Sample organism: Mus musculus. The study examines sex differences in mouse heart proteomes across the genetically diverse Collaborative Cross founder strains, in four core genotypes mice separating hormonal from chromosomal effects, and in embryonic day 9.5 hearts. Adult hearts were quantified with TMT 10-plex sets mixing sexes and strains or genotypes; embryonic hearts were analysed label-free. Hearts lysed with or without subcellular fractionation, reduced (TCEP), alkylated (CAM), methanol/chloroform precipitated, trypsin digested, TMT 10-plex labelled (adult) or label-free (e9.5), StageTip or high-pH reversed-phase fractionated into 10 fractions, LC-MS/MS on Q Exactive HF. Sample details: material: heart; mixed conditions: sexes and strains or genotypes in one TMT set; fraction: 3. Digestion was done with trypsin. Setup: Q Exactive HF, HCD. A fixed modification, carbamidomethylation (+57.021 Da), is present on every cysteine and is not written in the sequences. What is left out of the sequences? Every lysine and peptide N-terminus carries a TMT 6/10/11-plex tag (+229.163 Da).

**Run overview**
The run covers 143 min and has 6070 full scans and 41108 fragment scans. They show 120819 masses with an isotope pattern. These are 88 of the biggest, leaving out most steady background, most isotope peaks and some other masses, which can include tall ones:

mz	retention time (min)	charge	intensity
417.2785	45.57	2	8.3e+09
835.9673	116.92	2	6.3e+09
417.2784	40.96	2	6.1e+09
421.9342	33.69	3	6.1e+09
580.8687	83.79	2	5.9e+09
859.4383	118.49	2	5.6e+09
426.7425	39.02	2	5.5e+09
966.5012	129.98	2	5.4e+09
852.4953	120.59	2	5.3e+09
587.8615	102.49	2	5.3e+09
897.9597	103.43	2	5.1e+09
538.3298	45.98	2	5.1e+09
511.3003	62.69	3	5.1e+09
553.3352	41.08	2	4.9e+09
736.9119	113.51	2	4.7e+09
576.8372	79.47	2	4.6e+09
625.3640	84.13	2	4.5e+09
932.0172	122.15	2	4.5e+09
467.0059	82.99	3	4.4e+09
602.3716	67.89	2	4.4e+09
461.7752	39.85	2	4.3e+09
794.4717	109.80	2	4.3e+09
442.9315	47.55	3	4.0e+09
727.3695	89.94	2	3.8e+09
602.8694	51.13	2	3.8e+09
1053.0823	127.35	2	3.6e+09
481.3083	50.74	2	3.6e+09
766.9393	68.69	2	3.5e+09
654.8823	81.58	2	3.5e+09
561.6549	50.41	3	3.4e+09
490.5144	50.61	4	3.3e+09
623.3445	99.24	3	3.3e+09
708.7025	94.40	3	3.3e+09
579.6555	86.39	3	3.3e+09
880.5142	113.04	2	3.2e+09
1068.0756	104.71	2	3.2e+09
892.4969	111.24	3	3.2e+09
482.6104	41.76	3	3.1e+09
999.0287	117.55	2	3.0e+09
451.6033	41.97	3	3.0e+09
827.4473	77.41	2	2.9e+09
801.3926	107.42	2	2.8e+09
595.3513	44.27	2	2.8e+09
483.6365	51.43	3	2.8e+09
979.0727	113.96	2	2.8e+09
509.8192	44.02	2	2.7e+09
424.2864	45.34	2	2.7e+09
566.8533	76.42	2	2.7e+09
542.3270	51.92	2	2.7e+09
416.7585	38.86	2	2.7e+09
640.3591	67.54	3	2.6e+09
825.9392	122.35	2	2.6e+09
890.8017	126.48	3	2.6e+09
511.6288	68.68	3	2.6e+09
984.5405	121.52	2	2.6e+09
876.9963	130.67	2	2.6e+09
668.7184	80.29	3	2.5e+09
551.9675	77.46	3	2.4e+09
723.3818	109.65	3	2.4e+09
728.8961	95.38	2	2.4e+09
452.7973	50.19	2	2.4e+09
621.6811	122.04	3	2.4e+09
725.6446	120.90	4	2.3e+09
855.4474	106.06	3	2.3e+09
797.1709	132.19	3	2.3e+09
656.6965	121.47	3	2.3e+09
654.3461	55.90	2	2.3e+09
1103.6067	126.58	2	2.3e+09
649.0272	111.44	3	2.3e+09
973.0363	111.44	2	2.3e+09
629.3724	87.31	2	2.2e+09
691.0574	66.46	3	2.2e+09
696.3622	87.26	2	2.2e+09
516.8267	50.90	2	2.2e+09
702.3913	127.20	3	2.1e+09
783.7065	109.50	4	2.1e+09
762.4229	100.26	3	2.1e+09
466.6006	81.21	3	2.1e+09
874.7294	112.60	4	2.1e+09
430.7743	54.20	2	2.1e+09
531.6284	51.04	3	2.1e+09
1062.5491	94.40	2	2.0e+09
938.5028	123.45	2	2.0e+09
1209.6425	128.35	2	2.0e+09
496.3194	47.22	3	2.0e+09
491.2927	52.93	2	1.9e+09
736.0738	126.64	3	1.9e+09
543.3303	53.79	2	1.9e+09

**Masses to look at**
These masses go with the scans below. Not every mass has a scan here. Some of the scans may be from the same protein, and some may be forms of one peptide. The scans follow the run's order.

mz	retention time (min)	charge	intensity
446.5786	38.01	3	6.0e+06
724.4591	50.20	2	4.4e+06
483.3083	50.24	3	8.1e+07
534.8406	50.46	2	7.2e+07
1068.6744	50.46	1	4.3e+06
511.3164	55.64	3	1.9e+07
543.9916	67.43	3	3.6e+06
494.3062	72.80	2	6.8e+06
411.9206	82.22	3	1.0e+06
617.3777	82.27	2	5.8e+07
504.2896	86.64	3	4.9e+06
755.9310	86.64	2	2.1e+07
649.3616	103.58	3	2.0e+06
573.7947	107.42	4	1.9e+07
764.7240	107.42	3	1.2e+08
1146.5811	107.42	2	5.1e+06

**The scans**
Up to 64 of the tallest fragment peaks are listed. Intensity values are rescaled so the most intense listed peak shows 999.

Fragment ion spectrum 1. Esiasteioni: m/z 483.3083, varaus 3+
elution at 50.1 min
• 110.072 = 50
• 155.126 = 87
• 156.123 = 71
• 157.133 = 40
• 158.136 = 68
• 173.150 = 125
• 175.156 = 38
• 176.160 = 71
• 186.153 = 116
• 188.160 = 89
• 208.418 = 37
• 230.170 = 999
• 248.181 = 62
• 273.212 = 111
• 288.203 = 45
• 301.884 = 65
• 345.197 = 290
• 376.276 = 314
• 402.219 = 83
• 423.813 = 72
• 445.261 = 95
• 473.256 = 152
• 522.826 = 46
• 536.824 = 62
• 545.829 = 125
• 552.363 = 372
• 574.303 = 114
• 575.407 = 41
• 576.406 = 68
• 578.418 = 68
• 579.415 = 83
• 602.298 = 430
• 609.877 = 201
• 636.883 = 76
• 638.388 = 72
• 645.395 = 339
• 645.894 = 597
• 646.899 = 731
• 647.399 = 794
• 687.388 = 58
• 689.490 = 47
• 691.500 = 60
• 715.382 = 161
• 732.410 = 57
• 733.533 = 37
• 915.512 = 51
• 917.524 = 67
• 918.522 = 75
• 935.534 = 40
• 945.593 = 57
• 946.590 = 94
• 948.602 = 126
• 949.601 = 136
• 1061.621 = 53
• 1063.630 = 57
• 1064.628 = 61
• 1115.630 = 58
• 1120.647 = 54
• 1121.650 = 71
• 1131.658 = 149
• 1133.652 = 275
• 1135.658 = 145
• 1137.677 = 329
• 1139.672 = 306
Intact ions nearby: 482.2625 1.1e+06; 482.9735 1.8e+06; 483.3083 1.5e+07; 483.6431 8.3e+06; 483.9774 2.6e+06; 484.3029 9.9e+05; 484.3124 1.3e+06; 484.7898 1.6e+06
Potential peptides:
1) DGAEIKK - 0.99
Identified fragments:
230.170  tag ion
602.298  b4
552.363  y6++
376.276  y1
345.197  b1
715.382  b5
473.256  b3
574.303  a4
445.261  a3
402.219  b2
423.813  y3++
536.824  b6++
687.388  a5
733.533  y2

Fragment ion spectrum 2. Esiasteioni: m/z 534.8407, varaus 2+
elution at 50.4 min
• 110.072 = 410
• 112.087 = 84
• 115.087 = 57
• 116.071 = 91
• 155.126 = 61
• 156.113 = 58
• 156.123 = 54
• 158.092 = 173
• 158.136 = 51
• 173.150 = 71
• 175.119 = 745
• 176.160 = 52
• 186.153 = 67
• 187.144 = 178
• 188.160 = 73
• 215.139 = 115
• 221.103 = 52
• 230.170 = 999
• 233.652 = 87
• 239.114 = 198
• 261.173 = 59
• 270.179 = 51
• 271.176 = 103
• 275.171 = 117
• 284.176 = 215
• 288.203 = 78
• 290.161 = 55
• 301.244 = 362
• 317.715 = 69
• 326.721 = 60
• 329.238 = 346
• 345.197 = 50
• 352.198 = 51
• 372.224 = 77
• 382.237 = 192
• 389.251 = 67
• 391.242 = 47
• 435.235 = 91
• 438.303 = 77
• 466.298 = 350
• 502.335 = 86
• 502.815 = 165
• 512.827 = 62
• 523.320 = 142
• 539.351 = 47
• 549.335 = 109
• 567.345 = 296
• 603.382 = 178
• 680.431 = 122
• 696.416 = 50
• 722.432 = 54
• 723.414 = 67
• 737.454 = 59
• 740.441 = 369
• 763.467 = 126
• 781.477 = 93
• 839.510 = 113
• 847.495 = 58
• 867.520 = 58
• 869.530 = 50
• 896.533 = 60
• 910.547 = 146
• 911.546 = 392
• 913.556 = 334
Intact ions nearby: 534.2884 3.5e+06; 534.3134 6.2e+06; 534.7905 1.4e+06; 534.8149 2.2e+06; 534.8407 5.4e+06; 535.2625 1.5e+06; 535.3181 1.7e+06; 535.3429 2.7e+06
Potential peptides:
1) VHTLTLR - 0.99
Identified fragments:
230.170  tag ion
175.119  y1
110.072  imm H
740.441  y6
301.244  a1
466.298  b2
329.238  b1
567.345  b3
239.114  internal-HT
382.237  b5-H2O++
187.144  internal-TL-CO
603.382  y5
158.092  y1-NH3
763.467  b5-H2O
680.431  b4
215.139  internal-TL
549.335  b3-H2O
271.176  y2-NH3
781.477  b5
502.335  y4
112.087  imm R-NH3
288.203  y2
438.303  a2
372.224  y3-NH3
723.414  y6-NH3
389.251  y3
722.432  y6-H2O
221.103  internal-HT-H2O
352.198  internal-HTL
391.242  b5++
539.351  a3

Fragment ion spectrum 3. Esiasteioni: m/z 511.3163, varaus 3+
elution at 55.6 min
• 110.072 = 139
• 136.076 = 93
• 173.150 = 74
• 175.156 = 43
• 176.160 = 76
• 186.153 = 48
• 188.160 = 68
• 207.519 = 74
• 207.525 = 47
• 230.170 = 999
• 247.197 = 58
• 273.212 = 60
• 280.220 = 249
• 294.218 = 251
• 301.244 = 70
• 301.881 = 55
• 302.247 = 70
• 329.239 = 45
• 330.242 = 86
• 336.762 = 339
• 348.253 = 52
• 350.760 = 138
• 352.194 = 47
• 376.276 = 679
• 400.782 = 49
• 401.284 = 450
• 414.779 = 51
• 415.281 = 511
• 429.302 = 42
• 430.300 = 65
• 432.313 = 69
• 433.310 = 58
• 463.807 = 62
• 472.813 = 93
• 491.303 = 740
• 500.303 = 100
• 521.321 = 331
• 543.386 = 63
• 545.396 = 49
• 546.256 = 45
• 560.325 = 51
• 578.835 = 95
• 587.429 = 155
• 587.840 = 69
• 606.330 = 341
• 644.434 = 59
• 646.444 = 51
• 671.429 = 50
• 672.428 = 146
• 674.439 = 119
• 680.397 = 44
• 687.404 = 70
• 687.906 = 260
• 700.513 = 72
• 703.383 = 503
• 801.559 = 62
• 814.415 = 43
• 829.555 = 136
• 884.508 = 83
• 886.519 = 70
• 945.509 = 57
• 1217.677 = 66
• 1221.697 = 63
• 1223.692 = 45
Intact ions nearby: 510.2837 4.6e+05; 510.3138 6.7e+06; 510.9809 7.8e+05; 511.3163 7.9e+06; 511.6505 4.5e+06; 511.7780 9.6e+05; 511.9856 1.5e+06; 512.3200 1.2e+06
Potential peptides:
1) KLEPN[+0.9840]DK - 0.99
Identified fragments:
230.170  tag ion
491.303  y2
376.276  y1
415.281  b3++
703.383  y4
606.330  y3
521.321  b5++
294.218  b1++
587.429  b1
350.760  b2++
829.555  b3
578.835  b6++
700.513  b2
463.807  b4++
801.559  a3
945.509  y6
352.194  y4++
814.415  y5-H2O

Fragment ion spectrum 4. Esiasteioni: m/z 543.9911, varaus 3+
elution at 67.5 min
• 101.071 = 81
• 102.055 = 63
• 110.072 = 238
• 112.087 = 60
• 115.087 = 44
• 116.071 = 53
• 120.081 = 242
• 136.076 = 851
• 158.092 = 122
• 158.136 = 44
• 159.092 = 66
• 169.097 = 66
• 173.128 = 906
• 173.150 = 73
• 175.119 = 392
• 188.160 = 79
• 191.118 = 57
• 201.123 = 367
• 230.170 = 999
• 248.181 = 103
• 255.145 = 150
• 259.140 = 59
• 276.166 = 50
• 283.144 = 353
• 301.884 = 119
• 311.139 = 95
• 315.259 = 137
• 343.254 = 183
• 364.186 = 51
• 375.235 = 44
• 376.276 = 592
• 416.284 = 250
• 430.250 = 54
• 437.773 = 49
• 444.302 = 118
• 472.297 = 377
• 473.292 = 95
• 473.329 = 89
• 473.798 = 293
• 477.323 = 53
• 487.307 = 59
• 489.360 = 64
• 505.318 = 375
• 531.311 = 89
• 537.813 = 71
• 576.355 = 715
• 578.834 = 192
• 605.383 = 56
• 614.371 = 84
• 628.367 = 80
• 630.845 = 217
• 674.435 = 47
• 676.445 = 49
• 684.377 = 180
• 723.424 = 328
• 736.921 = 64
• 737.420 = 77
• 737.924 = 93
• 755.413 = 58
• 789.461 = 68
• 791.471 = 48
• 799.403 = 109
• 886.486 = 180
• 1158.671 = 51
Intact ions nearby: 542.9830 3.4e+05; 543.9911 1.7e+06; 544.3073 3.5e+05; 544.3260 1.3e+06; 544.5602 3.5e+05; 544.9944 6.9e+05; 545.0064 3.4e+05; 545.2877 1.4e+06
Potential peptides:
1) LEPN[+0.9840]DKVVTR - 0.99
Identified fragments:
230.170  tag ion
175.119  y1
472.297  b2
473.798  y6++
416.284  y5++
578.834  b6++
343.254  b1
684.377  b4
315.259  a1
158.092  y1-NH3
444.302  a2
799.403  b5
531.311  y7++
628.367  b7++
102.055  imm E
112.087  imm R-NH3
259.140  y2-NH3
1158.671  y8
276.166  y2
375.235  y3

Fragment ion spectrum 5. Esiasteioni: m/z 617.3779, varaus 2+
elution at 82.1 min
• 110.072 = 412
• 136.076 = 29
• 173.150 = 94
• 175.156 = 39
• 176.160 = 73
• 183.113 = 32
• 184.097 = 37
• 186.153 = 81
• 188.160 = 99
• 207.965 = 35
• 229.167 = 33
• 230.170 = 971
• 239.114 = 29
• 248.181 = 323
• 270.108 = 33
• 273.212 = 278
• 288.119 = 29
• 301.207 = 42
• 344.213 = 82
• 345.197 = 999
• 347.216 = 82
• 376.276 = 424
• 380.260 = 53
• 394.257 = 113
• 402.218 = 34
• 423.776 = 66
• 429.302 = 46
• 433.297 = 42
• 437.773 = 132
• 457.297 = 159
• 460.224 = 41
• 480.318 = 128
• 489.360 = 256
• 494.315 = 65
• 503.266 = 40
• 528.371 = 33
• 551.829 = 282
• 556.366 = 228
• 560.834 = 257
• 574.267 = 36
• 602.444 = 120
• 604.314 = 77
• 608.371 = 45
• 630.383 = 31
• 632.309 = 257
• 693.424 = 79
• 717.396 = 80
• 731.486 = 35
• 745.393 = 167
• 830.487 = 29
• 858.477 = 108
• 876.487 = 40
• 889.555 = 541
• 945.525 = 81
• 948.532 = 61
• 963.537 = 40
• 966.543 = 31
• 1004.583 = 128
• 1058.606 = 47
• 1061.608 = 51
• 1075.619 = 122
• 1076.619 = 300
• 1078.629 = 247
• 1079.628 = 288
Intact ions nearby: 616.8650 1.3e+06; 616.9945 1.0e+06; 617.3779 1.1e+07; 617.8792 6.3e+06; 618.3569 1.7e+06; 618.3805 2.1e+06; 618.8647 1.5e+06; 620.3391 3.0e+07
Potential peptides:
1) N[+0.9840]GTEILK - 0.99
Identified fragments:
345.197  b1
230.170  tag ion
889.555  y6
376.276  y1
632.309  b4
489.360  y2
745.393  b5
602.444  y3
858.477  b6
717.396  a5
604.314  a4
608.371  precursor-H2O++
503.266  b3
731.486  y4
402.218  b2
270.108  internal-GTE-H2O
288.119  internal-GTE
830.487  a6

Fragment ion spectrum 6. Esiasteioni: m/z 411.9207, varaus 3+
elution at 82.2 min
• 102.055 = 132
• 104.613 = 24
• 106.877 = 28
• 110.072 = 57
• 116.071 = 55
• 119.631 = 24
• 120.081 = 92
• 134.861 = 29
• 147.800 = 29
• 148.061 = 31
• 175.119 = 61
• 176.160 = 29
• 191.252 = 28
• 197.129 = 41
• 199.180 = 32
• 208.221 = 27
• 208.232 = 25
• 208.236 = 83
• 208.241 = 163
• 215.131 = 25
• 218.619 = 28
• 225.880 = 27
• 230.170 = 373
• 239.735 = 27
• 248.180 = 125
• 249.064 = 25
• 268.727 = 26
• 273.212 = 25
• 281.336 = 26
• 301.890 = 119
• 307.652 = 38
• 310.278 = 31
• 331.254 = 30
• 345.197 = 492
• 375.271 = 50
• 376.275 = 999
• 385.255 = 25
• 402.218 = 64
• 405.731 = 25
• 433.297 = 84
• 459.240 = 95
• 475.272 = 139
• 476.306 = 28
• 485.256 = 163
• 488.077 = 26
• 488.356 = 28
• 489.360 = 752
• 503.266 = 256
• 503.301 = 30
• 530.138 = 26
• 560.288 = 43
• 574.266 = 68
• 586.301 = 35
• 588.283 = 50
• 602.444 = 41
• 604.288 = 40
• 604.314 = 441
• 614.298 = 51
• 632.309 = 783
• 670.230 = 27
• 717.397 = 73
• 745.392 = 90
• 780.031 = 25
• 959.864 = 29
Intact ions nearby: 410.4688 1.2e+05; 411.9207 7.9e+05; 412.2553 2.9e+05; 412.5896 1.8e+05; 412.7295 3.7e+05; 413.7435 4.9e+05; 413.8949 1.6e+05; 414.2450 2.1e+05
The same neutral mass as scan 5, at another charge and at about the same time. Recurring here: scan 5's b1, b2, b3, b4, b5, y1, y2 and y3.
Potential peptides:
1) N[+0.9840]GTEILK - 0.99
Identified fragments:
376.275  y1
632.309  b4
489.360  y2
345.197  b1
604.314  a4
230.170  tag ion
503.266  b3
485.256  b3-H2O
475.272  a3
102.055  imm E
745.392  b5
717.397  a5
402.218  b2
614.298  b4-H2O
602.444  y3

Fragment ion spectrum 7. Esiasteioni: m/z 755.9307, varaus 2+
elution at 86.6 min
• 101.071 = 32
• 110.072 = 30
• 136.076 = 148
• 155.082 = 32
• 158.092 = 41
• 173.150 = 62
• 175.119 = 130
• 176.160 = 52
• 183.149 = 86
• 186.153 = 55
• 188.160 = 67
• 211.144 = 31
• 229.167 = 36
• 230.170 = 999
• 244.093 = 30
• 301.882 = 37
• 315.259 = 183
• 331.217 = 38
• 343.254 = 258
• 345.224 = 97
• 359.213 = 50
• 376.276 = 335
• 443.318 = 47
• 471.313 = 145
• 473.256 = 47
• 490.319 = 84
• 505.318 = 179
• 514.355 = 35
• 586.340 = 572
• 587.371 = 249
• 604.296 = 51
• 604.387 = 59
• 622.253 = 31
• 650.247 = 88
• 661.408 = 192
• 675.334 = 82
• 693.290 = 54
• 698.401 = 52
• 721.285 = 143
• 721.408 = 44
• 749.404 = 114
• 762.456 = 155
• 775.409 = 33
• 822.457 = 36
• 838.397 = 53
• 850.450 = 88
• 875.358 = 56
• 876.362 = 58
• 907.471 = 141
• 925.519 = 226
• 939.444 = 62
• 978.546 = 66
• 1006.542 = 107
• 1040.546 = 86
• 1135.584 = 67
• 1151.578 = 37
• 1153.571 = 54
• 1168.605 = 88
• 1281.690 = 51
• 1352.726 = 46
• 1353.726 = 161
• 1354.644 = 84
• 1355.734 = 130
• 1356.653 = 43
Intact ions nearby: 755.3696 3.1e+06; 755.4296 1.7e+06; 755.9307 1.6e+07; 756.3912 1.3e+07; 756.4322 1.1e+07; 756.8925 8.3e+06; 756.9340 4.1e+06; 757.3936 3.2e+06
Potential peptides:
1) LQDYTGVEK - 0.99
Identified fragments:
230.170  tag ion
586.340  b3
376.276  y1
343.254  b1
925.519  y6
661.408  y4
315.259  a1
505.318  y2
762.456  y5
136.076  imm Y
471.313  b2
907.471  b6
749.404  b4
1006.542  b7
850.450  b5
1168.605  y8
1040.546  y7
1135.584  b8
978.546  a7
604.387  y3
443.318  a2
721.408  a4
1151.578  y8-NH3
822.457  a5
101.071  imm Q
244.093  internal-QD
Further peaks fit a co-eluting peptide: ENMAYTVEGIR, charge 2, m/z 756.39; its peaks: y1 175.119, y3 345.224, b2 473.256, b3 604.296, b4 675.334, b5 838.397, b6 939.444, y10 1153.571

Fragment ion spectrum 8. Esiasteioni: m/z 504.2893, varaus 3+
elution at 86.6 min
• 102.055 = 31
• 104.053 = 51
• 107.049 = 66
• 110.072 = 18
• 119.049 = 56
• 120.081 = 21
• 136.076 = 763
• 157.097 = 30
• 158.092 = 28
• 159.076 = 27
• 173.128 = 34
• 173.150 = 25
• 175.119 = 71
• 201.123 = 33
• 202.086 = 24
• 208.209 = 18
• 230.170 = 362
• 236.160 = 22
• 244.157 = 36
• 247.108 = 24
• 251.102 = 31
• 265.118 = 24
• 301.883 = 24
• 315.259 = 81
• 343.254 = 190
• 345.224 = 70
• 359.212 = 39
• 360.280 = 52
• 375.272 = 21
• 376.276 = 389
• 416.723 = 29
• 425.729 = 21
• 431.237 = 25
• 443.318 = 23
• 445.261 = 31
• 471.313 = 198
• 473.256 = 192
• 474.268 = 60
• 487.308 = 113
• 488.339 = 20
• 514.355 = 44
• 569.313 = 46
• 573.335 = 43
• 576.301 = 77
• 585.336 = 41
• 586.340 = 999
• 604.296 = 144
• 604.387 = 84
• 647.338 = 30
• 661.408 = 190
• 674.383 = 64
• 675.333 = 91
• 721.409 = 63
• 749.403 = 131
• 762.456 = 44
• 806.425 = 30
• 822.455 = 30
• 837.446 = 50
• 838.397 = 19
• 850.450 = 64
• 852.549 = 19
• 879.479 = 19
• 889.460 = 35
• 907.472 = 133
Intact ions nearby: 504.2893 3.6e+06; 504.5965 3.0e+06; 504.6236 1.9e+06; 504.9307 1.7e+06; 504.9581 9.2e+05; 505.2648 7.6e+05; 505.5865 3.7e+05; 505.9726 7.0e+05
The same neutral mass as scan 7, in a different charge state and at about the same time. Shared peaks include that scan's b3, b4, b5, b6, y1, y3, y4 and y5.
Potential peptides:
1) LQDYTGVEK - 0.99
Identified fragments:
586.340  b3
136.076  imm Y
376.276  y1
230.170  tag ion
471.313  b2
343.254  b1
661.408  y4
907.472  b6
749.403  b4
487.308  y2-H2O
604.387  y3
315.259  a1
850.450  b5
721.409  a4
569.313  b3-NH3
762.456  y5
244.157  y2-H2O++
889.460  b6-H2O
102.055  imm E
157.097  internal-GV
822.455  a5
159.076  internal-TG
247.108  internal-YT-H2O
265.118  internal-YT
443.318  a2
879.479  a6

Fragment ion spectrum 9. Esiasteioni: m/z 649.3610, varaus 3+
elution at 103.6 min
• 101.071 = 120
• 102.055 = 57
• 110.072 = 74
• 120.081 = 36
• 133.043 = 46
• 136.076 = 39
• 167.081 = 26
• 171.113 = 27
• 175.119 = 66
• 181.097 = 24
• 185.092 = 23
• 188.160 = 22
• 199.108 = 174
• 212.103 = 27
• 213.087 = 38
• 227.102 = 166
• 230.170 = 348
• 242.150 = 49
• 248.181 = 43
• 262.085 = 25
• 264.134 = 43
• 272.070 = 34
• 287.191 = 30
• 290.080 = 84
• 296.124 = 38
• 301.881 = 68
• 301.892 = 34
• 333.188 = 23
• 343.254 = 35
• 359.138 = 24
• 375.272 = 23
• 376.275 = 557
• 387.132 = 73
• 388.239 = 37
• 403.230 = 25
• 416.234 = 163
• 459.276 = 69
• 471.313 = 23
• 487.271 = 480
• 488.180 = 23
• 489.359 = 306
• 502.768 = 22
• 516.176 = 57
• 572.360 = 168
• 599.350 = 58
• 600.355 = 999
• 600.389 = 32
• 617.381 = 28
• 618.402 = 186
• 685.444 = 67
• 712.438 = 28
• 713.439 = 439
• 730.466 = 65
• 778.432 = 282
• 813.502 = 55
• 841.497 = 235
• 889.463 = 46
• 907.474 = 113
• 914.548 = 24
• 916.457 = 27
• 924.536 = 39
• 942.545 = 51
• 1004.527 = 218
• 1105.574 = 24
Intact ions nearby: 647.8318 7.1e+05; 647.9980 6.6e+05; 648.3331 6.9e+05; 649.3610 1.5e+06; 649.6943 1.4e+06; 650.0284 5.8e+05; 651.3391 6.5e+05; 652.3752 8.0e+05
Potential peptides:
1) GEALLQTPECEIK - 0.99
Identified fragments:
600.355  b4
376.275  y1
487.271  b3
713.439  b5
230.170  tag ion
489.359  y2
778.432  y4
841.497  b6
1004.527  y6
618.402  y3
199.108  internal-TP
572.360  a4
227.102  internal-PE
416.234  b2
101.071  imm Q
907.474  y5
290.080  internal-EC
387.132  internal-PEC
459.276  a3
685.444  a5
102.055  imm E
516.176  internal-PECE
813.502  a6
942.545  b7
242.150  internal-LQ
889.463  y5-H2O
133.043  imm C(cam)
924.536  b7-H2O
388.239  a2
272.070  internal-EC-H2O
600.389  y3-H2O
287.191  b1
171.113  internal-TP-CO
262.085  internal-EC-CO
914.548  a7
181.097  internal-TP-H2O
1105.574  y7
488.180  internal-TPEC
502.768  y6++

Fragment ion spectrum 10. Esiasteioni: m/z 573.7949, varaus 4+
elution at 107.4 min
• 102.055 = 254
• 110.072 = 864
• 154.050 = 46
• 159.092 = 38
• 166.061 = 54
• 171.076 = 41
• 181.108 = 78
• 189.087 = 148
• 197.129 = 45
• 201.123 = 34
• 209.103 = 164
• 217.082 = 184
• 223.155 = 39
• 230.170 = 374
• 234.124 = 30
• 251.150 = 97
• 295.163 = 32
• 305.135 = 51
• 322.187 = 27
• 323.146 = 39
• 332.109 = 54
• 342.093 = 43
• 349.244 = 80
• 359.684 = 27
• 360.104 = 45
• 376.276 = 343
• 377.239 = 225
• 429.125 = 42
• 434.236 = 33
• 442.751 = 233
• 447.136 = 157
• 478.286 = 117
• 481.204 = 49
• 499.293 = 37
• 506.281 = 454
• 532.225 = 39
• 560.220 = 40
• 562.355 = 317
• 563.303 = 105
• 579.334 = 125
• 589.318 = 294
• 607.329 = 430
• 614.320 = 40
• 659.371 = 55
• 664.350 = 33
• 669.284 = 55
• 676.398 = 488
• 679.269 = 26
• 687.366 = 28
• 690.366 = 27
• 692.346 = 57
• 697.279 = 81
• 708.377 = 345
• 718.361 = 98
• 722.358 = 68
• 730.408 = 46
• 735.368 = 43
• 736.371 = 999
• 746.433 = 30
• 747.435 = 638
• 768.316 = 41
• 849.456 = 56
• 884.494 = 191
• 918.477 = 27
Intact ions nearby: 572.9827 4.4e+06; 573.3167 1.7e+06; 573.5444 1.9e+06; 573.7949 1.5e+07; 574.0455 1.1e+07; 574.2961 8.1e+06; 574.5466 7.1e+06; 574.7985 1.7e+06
Potential peptides:
1) FETEISEDDIHANWK - 0.99
Identified fragments:
736.371  b4
110.072  imm H
747.435  y4
676.398  y3
506.281  b2
607.329  b3
230.170  tag ion
708.377  a4
376.276  y1
562.355  y2
589.318  b3-H2O
102.055  imm E
442.751  y5++
377.239  b1
884.494  y5
217.082  internal-SE
209.103  internal-HA
447.136  internal-SEDD
189.087  internal-SE-CO
579.334  a3
478.286  a2
718.361  b4-H2O
251.150  internal-IH
349.244  a1
181.108  internal-HA-CO
722.358  y10++
849.456  b5
659.371  y3-NH3
332.109  internal-SED
481.204  internal-DDIH
730.408  y4-NH3
360.104  internal-EDD
342.093  internal-EDD-H2O
614.320  y8++
223.155  internal-IH-CO
323.146  internal-HAN
159.092  imm W
499.293  y6++
201.123  internal-IS
434.236  y5-NH3++
322.187  internal-IHA
918.477  b6-H2O

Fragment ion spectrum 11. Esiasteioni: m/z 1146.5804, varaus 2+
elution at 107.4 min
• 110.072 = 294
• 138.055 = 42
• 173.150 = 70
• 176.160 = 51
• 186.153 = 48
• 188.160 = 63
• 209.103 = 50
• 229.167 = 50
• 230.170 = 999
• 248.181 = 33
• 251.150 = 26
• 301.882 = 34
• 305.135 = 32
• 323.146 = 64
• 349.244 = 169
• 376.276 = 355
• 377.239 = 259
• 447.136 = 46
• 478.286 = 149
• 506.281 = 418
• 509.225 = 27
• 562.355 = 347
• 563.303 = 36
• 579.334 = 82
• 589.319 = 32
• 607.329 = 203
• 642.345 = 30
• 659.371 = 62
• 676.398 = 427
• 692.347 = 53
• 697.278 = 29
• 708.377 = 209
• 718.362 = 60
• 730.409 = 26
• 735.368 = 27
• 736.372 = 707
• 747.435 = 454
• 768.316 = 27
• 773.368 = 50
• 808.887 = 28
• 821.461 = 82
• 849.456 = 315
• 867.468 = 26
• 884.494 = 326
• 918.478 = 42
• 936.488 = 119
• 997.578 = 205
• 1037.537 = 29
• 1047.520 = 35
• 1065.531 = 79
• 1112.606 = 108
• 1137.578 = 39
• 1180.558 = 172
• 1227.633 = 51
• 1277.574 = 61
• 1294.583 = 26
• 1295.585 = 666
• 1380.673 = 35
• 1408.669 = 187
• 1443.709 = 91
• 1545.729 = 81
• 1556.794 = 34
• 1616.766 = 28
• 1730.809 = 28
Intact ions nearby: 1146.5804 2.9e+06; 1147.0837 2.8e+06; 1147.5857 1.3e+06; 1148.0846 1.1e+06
The same neutral mass as scan 10, at another charge and at about the same time. Recurring here: scan 10's b3, b4, b5, y1, y2, y3, y4 and y5.
Potential peptides:
1) FETEISEDDIHANWK - 0.99
Identified fragments:
230.170  tag ion
736.372  b4
1295.585  b9
747.435  y4
676.398  y3
506.281  b2
376.276  y1
562.355  y2
884.494  y5
849.456  b5
110.072  imm H
377.239  b1
708.377  a4
997.578  y6
607.329  b3
1408.669  b10
1180.558  b8
349.244  a1
478.286  a2
936.488  b6
1112.606  y7
1443.709  y10
821.461  a5
579.334  a3
1545.729  b11
1065.531  b7
323.146  internal-HAN
659.371  y3-NH3
1277.574  b9-H2O
718.362  b4-H2O
1227.633  y8
773.368  b11++
209.103  internal-HA
447.136  internal-SEDD
918.478  b6-H2O
1137.578  precursor-H2O++
1380.673  a10
1047.520  b7-H2O
1556.794  y11
589.319  b3-H2O
1037.537  a7
808.887  b12++
1730.809  b13
1616.766  b12
509.225  internal-HANW
251.150  internal-IH
867.468  y5-NH3
730.409  y4-NH3

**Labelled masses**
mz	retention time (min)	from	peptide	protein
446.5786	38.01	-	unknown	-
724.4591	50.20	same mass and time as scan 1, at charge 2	DGAEIKK	Ttn
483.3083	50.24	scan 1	DGAEIKK	Ttn
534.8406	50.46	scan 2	VHTLTLR	Ttn
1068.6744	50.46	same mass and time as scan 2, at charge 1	VHTLTLR	Ttn
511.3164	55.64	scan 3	KLEPN[+0.9840]DK	Ttn
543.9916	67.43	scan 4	LEPN[+0.9840]DKVVTR	Ttn
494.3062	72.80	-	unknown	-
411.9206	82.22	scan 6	N[+0.9840]GTEILK	Ttn
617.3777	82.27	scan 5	N[+0.9840]GTEILK	Ttn
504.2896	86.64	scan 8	LQDYTGVEK	Ttn
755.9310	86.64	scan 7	LQDYTGVEK	Ttn
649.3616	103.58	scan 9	GEALLQTPECEIK	Ttn
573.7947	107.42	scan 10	FETEISEDDIHANWK	Ttn
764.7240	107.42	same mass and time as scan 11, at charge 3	FETEISEDDIHANWK	Ttn
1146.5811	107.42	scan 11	FETEISEDDIHANWK	Ttn

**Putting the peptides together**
- Scans 1, 2, 3, 4, 5, 6, 7, 8, 9, 10 and 11: 8 peptides of Titin (Ttn, A2ASS6). These scans cover residues 13813-13821, 13915-13929, 13932-13944, 14023-14033, 14038-14044, 14109-14115 and 14198-14204 of its 35213 residues.